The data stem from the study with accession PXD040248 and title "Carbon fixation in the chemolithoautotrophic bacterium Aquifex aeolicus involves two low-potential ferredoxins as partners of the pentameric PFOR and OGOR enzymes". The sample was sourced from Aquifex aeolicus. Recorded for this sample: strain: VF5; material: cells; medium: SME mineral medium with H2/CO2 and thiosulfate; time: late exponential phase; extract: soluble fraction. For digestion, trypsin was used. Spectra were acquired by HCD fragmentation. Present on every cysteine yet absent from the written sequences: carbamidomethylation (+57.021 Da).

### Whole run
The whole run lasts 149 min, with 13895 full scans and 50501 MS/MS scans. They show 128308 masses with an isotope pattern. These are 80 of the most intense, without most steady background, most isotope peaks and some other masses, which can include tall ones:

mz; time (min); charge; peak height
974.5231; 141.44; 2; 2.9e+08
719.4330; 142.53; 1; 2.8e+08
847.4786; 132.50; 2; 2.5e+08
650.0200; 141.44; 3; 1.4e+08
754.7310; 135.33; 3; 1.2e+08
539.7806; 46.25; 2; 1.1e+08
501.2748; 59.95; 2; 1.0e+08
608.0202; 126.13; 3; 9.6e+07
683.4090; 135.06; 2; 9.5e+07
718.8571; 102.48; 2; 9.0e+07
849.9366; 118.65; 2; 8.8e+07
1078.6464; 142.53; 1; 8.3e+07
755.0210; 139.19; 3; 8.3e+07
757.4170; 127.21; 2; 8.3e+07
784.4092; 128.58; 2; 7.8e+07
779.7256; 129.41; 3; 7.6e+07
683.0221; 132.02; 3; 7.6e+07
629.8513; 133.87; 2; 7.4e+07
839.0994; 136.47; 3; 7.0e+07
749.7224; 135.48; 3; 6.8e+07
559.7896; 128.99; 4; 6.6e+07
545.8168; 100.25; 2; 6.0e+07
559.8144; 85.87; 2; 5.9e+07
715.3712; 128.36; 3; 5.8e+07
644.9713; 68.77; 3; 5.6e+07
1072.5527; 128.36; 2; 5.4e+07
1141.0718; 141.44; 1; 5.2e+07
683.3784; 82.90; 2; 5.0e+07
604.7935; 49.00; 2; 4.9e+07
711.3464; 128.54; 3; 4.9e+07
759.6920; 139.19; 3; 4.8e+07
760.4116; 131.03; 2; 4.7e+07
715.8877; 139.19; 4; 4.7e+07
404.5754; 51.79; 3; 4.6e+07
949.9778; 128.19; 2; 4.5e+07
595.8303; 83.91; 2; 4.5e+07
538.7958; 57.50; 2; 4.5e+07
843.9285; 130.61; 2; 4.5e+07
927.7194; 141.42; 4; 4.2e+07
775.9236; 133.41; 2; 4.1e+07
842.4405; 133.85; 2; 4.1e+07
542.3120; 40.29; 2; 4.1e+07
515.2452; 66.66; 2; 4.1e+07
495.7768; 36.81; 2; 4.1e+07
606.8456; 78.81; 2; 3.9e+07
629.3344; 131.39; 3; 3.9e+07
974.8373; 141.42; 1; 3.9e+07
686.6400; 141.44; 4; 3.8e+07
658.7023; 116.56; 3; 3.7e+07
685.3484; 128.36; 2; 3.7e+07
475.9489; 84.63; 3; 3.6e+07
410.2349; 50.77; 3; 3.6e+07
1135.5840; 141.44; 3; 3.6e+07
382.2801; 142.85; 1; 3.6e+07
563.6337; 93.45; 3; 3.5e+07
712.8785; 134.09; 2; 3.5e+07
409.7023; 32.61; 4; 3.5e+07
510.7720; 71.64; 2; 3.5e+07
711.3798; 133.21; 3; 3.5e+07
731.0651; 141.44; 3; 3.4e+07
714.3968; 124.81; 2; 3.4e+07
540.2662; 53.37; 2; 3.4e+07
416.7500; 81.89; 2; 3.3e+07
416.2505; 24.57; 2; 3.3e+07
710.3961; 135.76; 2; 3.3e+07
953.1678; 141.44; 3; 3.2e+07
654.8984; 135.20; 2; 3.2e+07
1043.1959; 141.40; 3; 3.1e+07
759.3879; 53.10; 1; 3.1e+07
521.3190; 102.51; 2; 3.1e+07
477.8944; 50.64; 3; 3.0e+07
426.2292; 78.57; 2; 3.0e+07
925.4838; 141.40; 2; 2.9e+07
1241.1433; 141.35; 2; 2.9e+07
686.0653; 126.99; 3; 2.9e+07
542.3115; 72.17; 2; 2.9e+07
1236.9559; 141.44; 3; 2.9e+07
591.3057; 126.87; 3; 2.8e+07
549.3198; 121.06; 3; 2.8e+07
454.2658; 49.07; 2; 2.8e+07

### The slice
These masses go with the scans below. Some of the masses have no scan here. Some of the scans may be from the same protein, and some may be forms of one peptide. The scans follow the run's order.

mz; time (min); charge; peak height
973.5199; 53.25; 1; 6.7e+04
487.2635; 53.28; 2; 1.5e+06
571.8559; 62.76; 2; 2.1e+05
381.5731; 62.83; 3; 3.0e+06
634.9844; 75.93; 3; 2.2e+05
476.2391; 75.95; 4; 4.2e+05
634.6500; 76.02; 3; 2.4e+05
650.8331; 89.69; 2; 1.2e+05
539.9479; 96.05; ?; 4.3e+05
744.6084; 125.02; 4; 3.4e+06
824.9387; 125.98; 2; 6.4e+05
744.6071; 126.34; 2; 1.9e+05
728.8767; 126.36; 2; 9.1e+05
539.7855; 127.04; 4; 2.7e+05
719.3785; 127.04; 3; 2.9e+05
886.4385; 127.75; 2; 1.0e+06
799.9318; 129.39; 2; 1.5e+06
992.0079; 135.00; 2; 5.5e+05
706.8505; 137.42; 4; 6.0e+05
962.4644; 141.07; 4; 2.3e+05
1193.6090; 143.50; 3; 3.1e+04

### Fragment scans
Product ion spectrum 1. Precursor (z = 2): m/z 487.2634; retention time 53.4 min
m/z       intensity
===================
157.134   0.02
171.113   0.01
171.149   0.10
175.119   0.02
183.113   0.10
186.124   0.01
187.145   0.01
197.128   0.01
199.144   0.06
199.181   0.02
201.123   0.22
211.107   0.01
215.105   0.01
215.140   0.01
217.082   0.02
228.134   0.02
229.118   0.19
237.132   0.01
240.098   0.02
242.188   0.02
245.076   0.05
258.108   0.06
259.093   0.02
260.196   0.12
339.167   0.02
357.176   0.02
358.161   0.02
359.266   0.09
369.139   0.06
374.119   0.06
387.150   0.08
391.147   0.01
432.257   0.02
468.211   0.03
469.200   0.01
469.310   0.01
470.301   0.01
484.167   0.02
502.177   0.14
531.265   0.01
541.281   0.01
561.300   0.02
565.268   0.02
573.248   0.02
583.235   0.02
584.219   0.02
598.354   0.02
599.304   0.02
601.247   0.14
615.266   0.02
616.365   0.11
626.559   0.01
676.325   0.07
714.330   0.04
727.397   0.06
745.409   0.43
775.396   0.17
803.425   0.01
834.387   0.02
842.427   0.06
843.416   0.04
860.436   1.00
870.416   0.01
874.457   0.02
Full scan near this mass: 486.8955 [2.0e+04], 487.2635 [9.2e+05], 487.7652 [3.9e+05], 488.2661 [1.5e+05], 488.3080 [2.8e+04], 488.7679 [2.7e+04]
Matched peaks:
* 860.436 = y7
* 745.409 = y6
* 201.123 = a2
* 229.118 = b2
* 502.177 = internal DEEQ
* 260.196 = y2
* 616.365 = y5
* 359.266 = y3
* 387.150 = internal EEQ
* 727.397 = y6-H2O
* 842.427 = y7-H2O
* 369.139 = internal EEQ-H2O
* 258.108 = internal EQ
* 374.119 = internal DEE
* 245.076 = internal DE
* 714.330 = b6
* 843.416 = y7-NH3
* 357.176 = internal EQV
* 358.161 = b3
* 615.266 = b5
* 217.082 = internal DE-CO
* 228.134 = internal QV
* 240.098 = internal EQ-H2O
* 339.167 = internal EQV-H2O
* 242.188 = y2-H2O
* 259.093 = internal EE
* 598.354 = y5-H2O
* 470.301 = y4-NH3
* 211.107 = b2-H2O
* 469.310 = y4-H2O
Candidate: IDEEQVLK
Confidence in the match: confident, 99%
Protein: Porin (aq_1862, O67714)

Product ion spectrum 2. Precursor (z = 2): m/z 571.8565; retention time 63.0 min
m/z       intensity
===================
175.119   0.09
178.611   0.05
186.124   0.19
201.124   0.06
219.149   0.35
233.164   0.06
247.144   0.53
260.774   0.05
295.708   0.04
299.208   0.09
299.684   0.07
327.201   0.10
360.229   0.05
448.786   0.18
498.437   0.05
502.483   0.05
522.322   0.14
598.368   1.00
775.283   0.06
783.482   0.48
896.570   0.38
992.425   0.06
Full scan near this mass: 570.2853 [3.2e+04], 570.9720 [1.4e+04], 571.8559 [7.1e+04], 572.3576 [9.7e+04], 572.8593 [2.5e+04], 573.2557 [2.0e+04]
Matched peaks:
* 598.368 = y6
* 247.144 = b2
* 783.482 = y8
* 896.570 = y9
* 219.149 = a2
* 186.124 = internal GK
* 448.786 = y9 2+
* 522.322 = y10 2+
* 327.201 = internal ALAA
* 299.208 = internal LGK
* 175.119 = y1
* 299.684 = y6 2+
* 360.229 = b3
Candidate: VFLGKPALAAR
Confidence in the match: confident, 99%
Protein: Porin (aq_1862, O67714)

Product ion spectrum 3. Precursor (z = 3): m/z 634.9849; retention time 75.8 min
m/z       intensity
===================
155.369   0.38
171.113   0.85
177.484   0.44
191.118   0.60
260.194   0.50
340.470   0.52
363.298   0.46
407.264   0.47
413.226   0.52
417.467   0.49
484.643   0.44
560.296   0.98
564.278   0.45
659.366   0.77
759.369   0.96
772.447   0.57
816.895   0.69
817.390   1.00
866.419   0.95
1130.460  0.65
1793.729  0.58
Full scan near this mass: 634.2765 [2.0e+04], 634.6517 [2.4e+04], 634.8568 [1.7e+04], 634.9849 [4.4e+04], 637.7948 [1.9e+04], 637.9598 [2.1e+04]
Matched peaks:
* 817.390 = y14 2+ isotope
* 560.296 = y4
* 759.369 = y13 2+
* 866.419 = y15 2+
* 171.113 = b2
* 659.366 = y5
* 816.895 = y14 2+
* 772.447 = y6
* 413.226 = y3
Candidate: GIVDGNEDKSDIVFTHR with an M+1 precursor
Confidence in the match: probable, 90%
Protein: Porin (aq_1862, O67714)

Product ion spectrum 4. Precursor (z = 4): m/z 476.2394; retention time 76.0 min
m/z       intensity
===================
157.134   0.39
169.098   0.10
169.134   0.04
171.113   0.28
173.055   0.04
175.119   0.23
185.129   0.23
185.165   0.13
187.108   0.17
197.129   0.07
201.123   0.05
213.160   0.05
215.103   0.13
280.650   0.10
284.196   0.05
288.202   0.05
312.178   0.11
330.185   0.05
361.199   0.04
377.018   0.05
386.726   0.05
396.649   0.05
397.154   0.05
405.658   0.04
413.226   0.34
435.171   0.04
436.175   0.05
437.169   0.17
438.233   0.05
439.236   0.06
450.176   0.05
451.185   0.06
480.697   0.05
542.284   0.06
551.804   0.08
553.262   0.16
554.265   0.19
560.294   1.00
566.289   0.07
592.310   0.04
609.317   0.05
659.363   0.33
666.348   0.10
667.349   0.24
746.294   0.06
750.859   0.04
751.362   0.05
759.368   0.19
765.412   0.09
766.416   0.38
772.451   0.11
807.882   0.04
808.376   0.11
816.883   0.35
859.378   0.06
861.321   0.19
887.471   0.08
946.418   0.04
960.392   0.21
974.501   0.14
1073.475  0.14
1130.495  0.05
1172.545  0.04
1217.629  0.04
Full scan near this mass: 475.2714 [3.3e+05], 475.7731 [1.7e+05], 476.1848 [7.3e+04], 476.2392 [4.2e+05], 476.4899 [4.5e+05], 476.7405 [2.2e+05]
Matched peaks:
* 560.294 = y4
* 816.883 = y14 2+
* 413.226 = y3
* 659.363 = y5
* 171.113 = b2
* 175.119 = y1
* 759.368 = y13 2+
* 187.108 = internal VD-CO
* 974.501 = y8
* 215.103 = internal VD
* 185.165 = internal IV-CO
* 312.178 = y2
* 808.376 = y14-NH3 2+
* 772.451 = y6
* 280.650 = y4 2+
* 887.471 = y7
* 551.804 = y9 2+
* 542.284 = y4-H2O
* 330.185 = y5 2+
* 386.726 = y6 2+
* 213.160 = internal IV
* 609.317 = y10 2+
* 751.362 = y13-NH3 2+ isotope
* 1130.495 = b11
* 1217.629 = y10
* 750.859 = y13-NH3 2+
* 807.882 = y14-H2O 2+
* 173.055 = internal DG
Candidate: GIVDGNEDKSDIVFTHR
Confidence in the match: confident, 99%
Protein: Porin (aq_1862, O67714)

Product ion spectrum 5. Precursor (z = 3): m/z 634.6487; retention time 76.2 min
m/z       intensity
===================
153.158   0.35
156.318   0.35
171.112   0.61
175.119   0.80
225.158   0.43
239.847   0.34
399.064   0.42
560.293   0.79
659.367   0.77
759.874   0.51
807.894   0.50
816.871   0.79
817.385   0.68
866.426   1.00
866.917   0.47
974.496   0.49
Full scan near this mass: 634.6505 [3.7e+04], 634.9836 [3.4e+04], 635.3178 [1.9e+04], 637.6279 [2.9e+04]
Same neutral mass as scan 4, in a different charge state and at about the same time. Recurring here: that scan's b2, y1, y4, y5, y8 and y14 2+.
Matched peaks:
* 866.426 = y15 2+
* 175.119 = y1
* 816.871 = y14 2+
* 560.293 = y4
* 659.367 = y5
* 171.112 = b2
* 807.894 = y14-H2O 2+
* 974.496 = y8
Candidate: GIVDGNEDKSDIVFTHR
Confidence in the match: probable, 90%
Protein: Porin (aq_1862, O67714)

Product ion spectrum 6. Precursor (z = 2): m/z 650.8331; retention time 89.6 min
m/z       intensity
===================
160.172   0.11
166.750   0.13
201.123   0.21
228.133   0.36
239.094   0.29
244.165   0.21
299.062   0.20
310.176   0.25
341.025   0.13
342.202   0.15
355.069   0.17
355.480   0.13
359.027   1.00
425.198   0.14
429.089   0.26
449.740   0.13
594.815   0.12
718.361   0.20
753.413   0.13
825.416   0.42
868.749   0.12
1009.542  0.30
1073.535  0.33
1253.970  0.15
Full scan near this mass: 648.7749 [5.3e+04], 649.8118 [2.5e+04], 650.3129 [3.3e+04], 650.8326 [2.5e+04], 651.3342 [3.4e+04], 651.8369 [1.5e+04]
Matched peaks:
* 825.416 = y7
* 228.133 = b2
* 1073.535 = y9
* 1009.542 = y9-CH4SO
* 310.176 = y2
Candidate: VQFTPTM[Oxidation]LGYK
Confidence in the match: probable, 90%
Protein: Porin (aq_1862, O67714)

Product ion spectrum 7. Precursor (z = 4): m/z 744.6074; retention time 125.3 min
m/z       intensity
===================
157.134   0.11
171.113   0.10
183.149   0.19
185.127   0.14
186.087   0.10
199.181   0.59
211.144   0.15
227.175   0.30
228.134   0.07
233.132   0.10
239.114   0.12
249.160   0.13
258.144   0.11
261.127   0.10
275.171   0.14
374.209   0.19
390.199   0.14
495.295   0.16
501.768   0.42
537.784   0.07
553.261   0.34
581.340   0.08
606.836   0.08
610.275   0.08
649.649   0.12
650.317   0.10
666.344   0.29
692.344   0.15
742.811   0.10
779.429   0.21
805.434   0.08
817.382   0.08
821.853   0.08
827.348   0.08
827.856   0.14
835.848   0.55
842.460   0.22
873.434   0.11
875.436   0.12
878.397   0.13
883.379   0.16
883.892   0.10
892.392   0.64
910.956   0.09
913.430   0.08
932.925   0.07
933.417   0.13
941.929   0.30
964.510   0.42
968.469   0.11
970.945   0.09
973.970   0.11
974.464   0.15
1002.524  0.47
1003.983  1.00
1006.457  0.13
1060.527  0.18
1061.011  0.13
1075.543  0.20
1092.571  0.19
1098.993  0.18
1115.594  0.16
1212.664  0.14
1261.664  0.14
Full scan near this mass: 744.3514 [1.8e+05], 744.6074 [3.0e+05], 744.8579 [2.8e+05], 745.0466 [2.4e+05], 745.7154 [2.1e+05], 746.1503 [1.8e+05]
Matched peaks:
* 892.392 = b16 2+
* 835.848 = b15 2+
* 964.510 = y8
* 553.261 = y4
* 941.929 = b17 2+
* 666.344 = y5
* 779.429 = y6
* 1075.543 = y9-NH3
* 1092.571 = y9
* 883.379 = b8
* 275.171 = y2
* 390.199 = y3
* 933.417 = b17-NH3 2+
* 239.114 = b2
* 258.144 = y2-NH3
* 742.811 = b14 2+
* 610.275 = b5
* 932.925 = b17-H2O 2+
* 537.784 = y9-H2O 2+
Candidate: HTNWAGTDGDDRTGWLVQGQLLYDQK with an M+1 precursor
Confidence in the match: confident, 99%
Protein: Porin (aq_1862, O67714)

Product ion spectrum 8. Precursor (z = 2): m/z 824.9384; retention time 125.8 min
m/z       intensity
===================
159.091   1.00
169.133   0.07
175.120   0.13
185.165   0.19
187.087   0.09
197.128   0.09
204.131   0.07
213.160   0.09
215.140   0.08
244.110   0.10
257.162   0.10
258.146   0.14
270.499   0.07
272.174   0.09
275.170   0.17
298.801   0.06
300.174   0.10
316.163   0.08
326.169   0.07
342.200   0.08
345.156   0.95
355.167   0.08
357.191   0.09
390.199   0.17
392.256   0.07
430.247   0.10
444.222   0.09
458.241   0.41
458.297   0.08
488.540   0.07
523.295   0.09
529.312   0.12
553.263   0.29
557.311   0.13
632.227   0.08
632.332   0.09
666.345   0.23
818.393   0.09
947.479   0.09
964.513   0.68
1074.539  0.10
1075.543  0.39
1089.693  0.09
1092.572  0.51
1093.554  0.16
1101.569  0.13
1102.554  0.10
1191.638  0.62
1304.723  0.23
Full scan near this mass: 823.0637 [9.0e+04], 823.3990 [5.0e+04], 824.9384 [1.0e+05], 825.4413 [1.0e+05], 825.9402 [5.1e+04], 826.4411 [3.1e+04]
Matched peaks:
* 159.091 = Imm-W
* 345.156 = b3
* 964.513 = y8
* 1191.638 = y10
* 1092.572 = y9
* 458.241 = b4
* 1075.543 = y9-NH3
* 553.263 = y4
* 1304.723 = y11
* 666.345 = y5
* 185.165 = internal LV-CO
* 275.170 = y2
* 390.199 = y3
* 258.146 = y2-NH3
* 557.311 = b5
* 529.312 = a5
* 257.162 = y2-H2O
* 300.174 = internal WL
* 244.110 = internal GW
* 430.247 = a4
* 947.479 = y8-NH3
* 357.191 = internal GWL
* 272.174 = internal WL-CO
* 213.160 = internal LV
Candidate: TGWLVQGQLLYDQK
Confidence in the match: confident, 99%
Protein: Porin (aq_1862, O67714)

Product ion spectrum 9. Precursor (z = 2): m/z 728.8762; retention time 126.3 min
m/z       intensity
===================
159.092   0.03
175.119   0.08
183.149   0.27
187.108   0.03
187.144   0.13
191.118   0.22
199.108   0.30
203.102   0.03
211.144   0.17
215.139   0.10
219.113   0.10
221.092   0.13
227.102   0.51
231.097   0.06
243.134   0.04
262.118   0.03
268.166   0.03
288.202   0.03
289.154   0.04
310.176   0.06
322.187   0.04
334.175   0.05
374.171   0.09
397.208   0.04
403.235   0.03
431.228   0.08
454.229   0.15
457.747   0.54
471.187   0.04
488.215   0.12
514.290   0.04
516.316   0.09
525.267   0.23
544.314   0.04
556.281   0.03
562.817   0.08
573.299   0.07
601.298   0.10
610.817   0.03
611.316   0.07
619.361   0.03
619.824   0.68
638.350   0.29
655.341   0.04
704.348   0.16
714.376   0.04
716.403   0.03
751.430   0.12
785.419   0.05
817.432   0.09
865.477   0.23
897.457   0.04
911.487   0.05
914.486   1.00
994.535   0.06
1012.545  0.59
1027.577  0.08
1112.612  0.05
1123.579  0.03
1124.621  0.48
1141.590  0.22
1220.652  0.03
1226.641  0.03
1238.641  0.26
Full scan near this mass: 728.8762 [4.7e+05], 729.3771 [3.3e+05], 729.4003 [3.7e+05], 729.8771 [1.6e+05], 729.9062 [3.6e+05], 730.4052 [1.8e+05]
Matched peaks:
* 619.824 = y11 2+
* 1012.545 = y9
* 227.102 = internal PE
* 199.108 = internal PE-CO
* 638.350 = y6
* 1238.641 = y11
* 865.477 = y8
* 525.267 = y5
* 191.118 = a2
* 1141.590 = y10
* 454.229 = y4
* 751.430 = y7
* 488.215 = internal PEFN
* 601.298 = internal PEFNI
* 219.113 = b2
* 374.171 = internal PEF
* 611.316 = y11-NH3 2+
* 310.176 = y2
* 994.535 = y9-H2O
* 655.341 = y12 2+
* 397.208 = y3
* 1123.579 = y10-H2O
* 610.817 = y11-H2O 2+
* 262.118 = internal FN
Candidate: FAPEFNIIAGSYK
Confidence in the match: confident, 99%
Protein: Porin (aq_1862, O67714)

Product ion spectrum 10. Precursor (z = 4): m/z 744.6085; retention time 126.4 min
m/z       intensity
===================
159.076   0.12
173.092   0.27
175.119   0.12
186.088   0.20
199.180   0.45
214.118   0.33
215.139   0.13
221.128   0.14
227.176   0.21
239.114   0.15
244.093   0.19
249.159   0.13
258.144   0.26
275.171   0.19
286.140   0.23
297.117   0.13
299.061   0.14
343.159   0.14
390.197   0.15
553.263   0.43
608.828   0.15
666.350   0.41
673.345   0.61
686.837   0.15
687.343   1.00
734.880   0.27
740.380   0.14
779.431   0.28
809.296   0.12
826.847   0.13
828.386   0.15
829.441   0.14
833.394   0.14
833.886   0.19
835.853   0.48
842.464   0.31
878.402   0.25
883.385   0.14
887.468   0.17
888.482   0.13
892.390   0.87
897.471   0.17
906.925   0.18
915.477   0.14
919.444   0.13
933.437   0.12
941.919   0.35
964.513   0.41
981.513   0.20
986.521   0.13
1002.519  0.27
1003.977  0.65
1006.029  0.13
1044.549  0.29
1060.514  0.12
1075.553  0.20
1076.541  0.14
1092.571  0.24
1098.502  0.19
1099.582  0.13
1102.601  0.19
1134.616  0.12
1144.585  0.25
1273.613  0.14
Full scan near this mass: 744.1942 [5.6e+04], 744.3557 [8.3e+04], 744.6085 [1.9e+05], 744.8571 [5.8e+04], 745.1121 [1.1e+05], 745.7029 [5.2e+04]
Matched peaks:
* 892.390 = b16 2+
* 835.853 = b15 2+
* 553.263 = y4
* 666.350 = y5
* 964.513 = y8
* 941.919 = b17 2+
* 779.431 = y6
* 258.144 = y2-NH3
* 1092.571 = y9
* 1075.553 = y9-NH3
* 275.171 = y2
* 1098.502 = b20 2+
* 390.197 = y3
* 239.114 = b2
* 883.385 = b8
* 826.847 = b15-H2O 2+
Candidate: HTNWAGTDGDDRTGWLVQGQLLYDQK with an M+1 precursor
Confidence in the match: probable, 90%
Protein: Porin (aq_1862, O67714)

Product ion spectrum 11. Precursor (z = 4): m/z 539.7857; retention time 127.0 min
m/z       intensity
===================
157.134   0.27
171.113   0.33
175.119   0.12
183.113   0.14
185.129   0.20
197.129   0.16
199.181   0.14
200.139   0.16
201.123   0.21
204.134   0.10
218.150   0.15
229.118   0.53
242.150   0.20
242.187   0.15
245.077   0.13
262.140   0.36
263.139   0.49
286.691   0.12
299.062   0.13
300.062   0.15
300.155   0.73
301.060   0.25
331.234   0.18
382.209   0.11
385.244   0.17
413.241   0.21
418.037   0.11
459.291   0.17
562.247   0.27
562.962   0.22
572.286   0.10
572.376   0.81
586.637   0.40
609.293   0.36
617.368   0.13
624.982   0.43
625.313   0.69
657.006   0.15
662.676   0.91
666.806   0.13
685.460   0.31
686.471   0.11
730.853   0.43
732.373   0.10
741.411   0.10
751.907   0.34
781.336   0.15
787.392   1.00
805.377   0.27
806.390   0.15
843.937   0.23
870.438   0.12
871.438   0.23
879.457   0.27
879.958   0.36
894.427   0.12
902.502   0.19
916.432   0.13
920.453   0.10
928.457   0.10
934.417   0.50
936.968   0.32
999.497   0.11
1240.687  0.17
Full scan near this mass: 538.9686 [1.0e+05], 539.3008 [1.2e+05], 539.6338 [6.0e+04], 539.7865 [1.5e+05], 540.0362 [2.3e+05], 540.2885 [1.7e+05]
Matched peaks:
* 787.392 = y14 2+
* 662.676 = y18 3+
* 300.155 = internal IDA
* 625.313 = y17 3+ isotope
* 624.982 = y17 3+
* 730.853 = y13 2+
* 586.637 = y16 3+
* 609.293 = y11 2+
* 262.140 = y2
* 879.958 = y16 2+ isotope
* 171.113 = b2
* 936.968 = y17 2+
* 879.457 = y16 2+
* 562.247 = y5
* 843.937 = y15 2+
* 562.962 = y15 3+
* 413.241 = internal IIDA
* 666.806 = y12 2+
* 928.457 = y17-NH3 2+
Candidate: GIIDAIIKDDRGIVDGNEDK
Confidence in the match: confident, 99%
Protein: Porin (aq_1862, O67714)

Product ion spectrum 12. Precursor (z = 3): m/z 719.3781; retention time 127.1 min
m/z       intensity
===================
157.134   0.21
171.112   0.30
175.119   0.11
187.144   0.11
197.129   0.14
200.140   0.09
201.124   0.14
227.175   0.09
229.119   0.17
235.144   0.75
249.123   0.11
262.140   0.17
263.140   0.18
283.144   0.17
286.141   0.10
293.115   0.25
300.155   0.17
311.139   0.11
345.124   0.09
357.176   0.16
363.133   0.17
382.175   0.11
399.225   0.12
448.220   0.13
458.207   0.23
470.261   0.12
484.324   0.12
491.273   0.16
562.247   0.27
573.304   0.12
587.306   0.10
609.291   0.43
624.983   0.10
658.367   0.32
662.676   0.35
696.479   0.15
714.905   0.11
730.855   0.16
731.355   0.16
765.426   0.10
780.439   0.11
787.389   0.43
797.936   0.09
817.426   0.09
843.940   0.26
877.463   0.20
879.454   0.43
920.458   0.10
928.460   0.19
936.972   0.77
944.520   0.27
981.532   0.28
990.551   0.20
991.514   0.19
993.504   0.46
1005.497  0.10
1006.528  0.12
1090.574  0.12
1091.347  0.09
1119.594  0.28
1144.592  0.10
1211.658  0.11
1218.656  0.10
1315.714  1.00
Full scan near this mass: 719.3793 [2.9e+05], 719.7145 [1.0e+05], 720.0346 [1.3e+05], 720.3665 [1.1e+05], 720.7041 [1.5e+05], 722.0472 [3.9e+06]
The same neutral mass as scan 11, at another charge and at about the same time. Recurring here: scan 11's y11 2+, y13 2+, y14 2+, y15 2+, y16 2+, y17 2+, y17 3+ and y18 3+.
Matched peaks:
* 936.972 = y17 2+
* 993.504 = y18 2+
* 879.454 = y16 2+
* 787.389 = y14 2+
* 609.291 = y11 2+
* 662.676 = y18 3+
* 171.112 = b2
* 562.247 = y5
* 843.940 = y15 2+
* 928.460 = y17-NH3 2+
* 262.140 = y2
* 300.155 = internal IDA
* 731.355 = y13 2+ isotope
* 730.855 = y13 2+
* 399.225 = b4
* 470.261 = b5
* 1005.497 = b19 2+
* 624.983 = y17 3+
* 797.936 = b15 2+
Candidate: GIIDAIIKDDRGIVDGNEDK
Confidence in the match: confident, 99%
Protein: Porin (aq_1862, O67714)

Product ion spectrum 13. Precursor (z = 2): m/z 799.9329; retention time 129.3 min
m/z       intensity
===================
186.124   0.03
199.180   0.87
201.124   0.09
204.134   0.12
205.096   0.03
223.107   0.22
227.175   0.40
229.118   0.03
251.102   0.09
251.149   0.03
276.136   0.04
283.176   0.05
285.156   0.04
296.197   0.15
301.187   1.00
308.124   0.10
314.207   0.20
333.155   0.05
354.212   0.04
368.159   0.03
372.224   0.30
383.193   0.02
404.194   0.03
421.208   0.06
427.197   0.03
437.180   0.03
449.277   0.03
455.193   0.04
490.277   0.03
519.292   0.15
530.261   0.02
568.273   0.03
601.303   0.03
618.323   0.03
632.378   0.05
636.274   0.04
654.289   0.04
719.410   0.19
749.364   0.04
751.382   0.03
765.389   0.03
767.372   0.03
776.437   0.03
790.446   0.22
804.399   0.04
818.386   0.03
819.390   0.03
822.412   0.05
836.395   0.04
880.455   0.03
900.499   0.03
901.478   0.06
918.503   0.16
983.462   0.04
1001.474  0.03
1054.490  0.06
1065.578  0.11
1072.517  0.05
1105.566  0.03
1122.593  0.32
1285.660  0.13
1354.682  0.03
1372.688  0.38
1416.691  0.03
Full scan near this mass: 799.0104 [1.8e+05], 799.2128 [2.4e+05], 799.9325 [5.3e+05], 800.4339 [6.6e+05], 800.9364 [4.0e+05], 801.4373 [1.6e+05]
Matched peaks:
* 301.187 = y3
* 199.180 = a2
* 227.175 = b2
* 1372.688 = y13
* 1122.593 = y11
* 372.224 = y4
* 790.446 = y8
* 223.107 = internal SY-CO
* 314.207 = b3
* 719.410 = y7
* 918.503 = y9
* 519.292 = y5
* 296.197 = b3-H2O
* 1285.660 = y12
* 204.134 = y2
* 1065.578 = y10
* 308.124 = internal SYG
* 201.124 = internal IS
* 251.102 = internal SY
* 901.478 = y9-NH3
* 421.208 = internal ISYG
* 632.378 = y6
* 283.176 = y3-H2O
* 333.155 = internal GFQ
* 455.193 = internal SYGF
* 276.136 = internal FQ
* 354.212 = y4-H2O
* 368.159 = internal YGF
* 186.124 = y2-H2O
* 404.194 = internal GFQA
* 1105.566 = y11-NH3
* 205.096 = internal GF
* 1354.682 = y13-H2O
* 880.455 = b8
* 900.499 = y9-H2O
Candidate: IISYGFQASLFAPGK
Confidence in the match: confident, 99%
Protein: Porin (aq_1862, O67714)

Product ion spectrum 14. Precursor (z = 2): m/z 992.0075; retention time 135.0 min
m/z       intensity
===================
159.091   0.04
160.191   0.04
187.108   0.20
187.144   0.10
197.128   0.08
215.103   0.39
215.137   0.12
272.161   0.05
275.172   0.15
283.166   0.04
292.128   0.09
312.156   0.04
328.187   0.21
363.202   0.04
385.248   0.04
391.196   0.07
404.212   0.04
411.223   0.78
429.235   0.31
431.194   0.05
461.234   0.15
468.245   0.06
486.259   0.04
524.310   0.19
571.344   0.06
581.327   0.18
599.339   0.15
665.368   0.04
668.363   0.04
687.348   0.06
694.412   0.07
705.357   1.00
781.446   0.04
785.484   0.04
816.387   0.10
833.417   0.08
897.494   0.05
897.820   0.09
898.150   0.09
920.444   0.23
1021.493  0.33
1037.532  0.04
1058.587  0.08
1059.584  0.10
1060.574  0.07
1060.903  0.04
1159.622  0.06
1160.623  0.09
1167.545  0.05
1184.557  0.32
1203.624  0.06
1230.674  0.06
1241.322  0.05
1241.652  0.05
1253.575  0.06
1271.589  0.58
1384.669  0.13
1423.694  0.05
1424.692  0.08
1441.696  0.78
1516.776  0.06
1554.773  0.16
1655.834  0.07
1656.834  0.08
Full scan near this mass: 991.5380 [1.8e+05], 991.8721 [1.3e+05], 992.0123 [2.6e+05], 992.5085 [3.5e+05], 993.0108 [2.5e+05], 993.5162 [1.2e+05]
Matched peaks:
* 705.357 = y7
* 1441.696 = y14
* 411.223 = b4-H2O
* 1271.589 = y12
* 215.103 = b2
* 1021.493 = y10
* 1184.557 = y11
* 429.235 = b4
* 920.444 = y9
* 328.187 = b3
* 187.108 = a2
* 524.310 = b5-H2O
* 581.327 = b6-H2O
* 1554.773 = y15
* 275.172 = y3
* 599.339 = b6
* 461.234 = y5
* 1384.669 = y13
* 215.137 = internal LT
* 816.387 = y8-NH3
* 187.144 = internal LT-CO
* 833.417 = y8
* 197.128 = internal LT-H2O
* 1424.692 = y14-H2O isotope
* 1656.834 = y16 isotope
* 694.412 = b7-H2O
* 1655.834 = y16
* 687.348 = y7-H2O
* 571.344 = a6
* 1253.575 = y12-H2O
* 1423.694 = y14-H2O
* 431.194 = internal PFGE
* 272.161 = internal TIG
* 1167.545 = y11-NH3
* 781.446 = b8-H2O
* 404.212 = y4
Candidate: DVLTIGLSYTSQPFGEGAK
Confidence in the match: confident, 99%
Protein: Porin (aq_1862, O67714)
Apparently also in the isolation window: GAYVIADTEGKPDVVIIATGSEVQVALGAK/3 at m/z 991.20, with b3 292.128, b4 391.196, y8 785.484, y11 1058.587, y13 1230.674

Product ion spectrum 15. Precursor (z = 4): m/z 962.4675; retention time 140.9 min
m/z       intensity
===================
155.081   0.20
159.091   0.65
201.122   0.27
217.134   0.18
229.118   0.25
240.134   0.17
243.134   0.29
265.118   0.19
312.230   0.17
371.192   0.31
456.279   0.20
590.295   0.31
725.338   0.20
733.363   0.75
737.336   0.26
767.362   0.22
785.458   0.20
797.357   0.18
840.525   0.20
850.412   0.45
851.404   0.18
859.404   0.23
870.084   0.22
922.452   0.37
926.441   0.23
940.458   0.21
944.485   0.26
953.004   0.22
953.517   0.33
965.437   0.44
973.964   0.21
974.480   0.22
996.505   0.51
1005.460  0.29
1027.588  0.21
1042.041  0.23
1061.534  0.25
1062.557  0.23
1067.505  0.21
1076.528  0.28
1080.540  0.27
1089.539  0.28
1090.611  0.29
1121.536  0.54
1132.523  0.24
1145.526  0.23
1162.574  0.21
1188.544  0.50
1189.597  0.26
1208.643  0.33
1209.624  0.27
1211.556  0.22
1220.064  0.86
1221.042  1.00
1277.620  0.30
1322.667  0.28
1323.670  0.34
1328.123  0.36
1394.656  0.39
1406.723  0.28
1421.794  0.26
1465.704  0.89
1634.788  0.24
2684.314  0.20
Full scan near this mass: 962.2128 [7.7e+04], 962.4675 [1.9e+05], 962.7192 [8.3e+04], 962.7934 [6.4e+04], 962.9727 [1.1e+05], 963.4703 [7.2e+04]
Matched peaks:
* 1220.064 = y21 2+
* 159.091 = Imm-W
* 1121.536 = y9
* 850.412 = y6
* 965.437 = y7
* 1394.656 = y11
* 590.295 = y4
* 1090.611 = b10
* 737.336 = y5
* 974.480 = b19-NH3 2+
* 1211.556 = y21-NH3 2+
* 840.525 = b8
* 456.279 = b4
Candidate: KDVLTIGLSYTSQPFGEGAKDQDSWGVDLM[Oxidation]WEQK with an M+2 precursor
Confidence in the match: probable, 90%
Protein: Porin (aq_1862, O67714)

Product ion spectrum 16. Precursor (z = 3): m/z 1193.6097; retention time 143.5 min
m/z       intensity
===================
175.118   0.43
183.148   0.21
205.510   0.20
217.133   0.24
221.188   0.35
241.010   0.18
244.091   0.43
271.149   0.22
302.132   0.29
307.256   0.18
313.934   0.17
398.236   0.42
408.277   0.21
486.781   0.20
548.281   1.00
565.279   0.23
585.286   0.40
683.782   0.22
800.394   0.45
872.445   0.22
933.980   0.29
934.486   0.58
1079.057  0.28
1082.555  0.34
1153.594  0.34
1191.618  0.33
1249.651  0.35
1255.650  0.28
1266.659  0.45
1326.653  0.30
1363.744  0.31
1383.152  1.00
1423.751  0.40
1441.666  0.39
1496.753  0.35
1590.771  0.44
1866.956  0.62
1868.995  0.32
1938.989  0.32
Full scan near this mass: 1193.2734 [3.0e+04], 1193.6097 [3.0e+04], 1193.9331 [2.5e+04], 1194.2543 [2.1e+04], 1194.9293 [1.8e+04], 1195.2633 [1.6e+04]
Matched peaks:
* 548.281 = y4
* 1866.956 = y16
* 934.486 = y16 2+ isotope
* 1266.659 = y11
* 175.118 = y1
* 244.091 = b3
* 585.286 = b6
* 1496.753 = y26 2+
* 1249.651 = y11-NH3
* 1153.594 = y10
* 1082.555 = y9
* 933.980 = y16 2+
Candidate: AGDIEVFDSFINLAFAPEFNIIAGSYKVPFER with an M+2 precursor
Confidence in the match: possible, 60%
Also possible: another sequence or form, possible, 40%
Protein: Porin (aq_1862, O67714), if the peptide is right

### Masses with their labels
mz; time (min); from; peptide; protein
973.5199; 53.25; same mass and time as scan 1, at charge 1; IDEEQVLK; Porin (O67714)
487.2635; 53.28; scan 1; IDEEQVLK; Porin (O67714)
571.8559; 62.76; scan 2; VFLGKPALAAR; Porin (O67714)
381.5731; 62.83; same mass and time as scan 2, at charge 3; VFLGKPALAAR; Porin (O67714)
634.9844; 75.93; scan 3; GIVDGNEDKSDIVFTHR with an M+1 precursor; Porin (O67714)
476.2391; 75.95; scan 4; GIVDGNEDKSDIVFTHR; Porin (O67714)
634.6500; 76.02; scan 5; GIVDGNEDKSDIVFTHR; Porin (O67714)
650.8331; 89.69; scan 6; VQFTPTM[Oxidation]LGYK; Porin (O67714)
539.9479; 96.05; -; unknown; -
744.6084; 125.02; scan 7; HTNWAGTDGDDRTGWLVQGQLLYDQK with an M+1 precursor; Porin (O67714)
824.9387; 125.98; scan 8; TGWLVQGQLLYDQK; Porin (O67714)
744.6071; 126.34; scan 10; HTNWAGTDGDDRTGWLVQGQLLYDQK with an M+1 precursor; Porin (O67714)
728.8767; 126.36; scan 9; FAPEFNIIAGSYK; Porin (O67714)
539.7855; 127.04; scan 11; GIIDAIIKDDRGIVDGNEDK; Porin (O67714)
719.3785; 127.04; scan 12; GIIDAIIKDDRGIVDGNEDK; Porin (O67714)
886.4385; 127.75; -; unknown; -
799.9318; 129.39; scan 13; IISYGFQASLFAPGK; Porin (O67714)
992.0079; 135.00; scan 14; DVLTIGLSYTSQPFGEGAK; Porin (O67714)
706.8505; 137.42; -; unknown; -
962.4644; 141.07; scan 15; KDVLTIGLSYTSQPFGEGAKDQDSWGVDLM[Oxidation]WEQK with an M+2 precursor; Porin (O67714)
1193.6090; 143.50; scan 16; AGDIEVFDSFINLAFAPEFNIIAGSYKVPFER with an M+2 precursor (uncertain); Porin (O67714), if the peptide is right

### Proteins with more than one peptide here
- Scans 1, 2, 3, 4, 5, 6, 7, 8, 9, 10, 11, 12, 13, 14 and 15: 11 peptides of Porin (aq_1862, O67714). These scans cover residues 28-35, 40-67, 80-94, 109-121, 211-221, 236-269 and 284-320 of its 385 residues. Scan 16 may belong here too.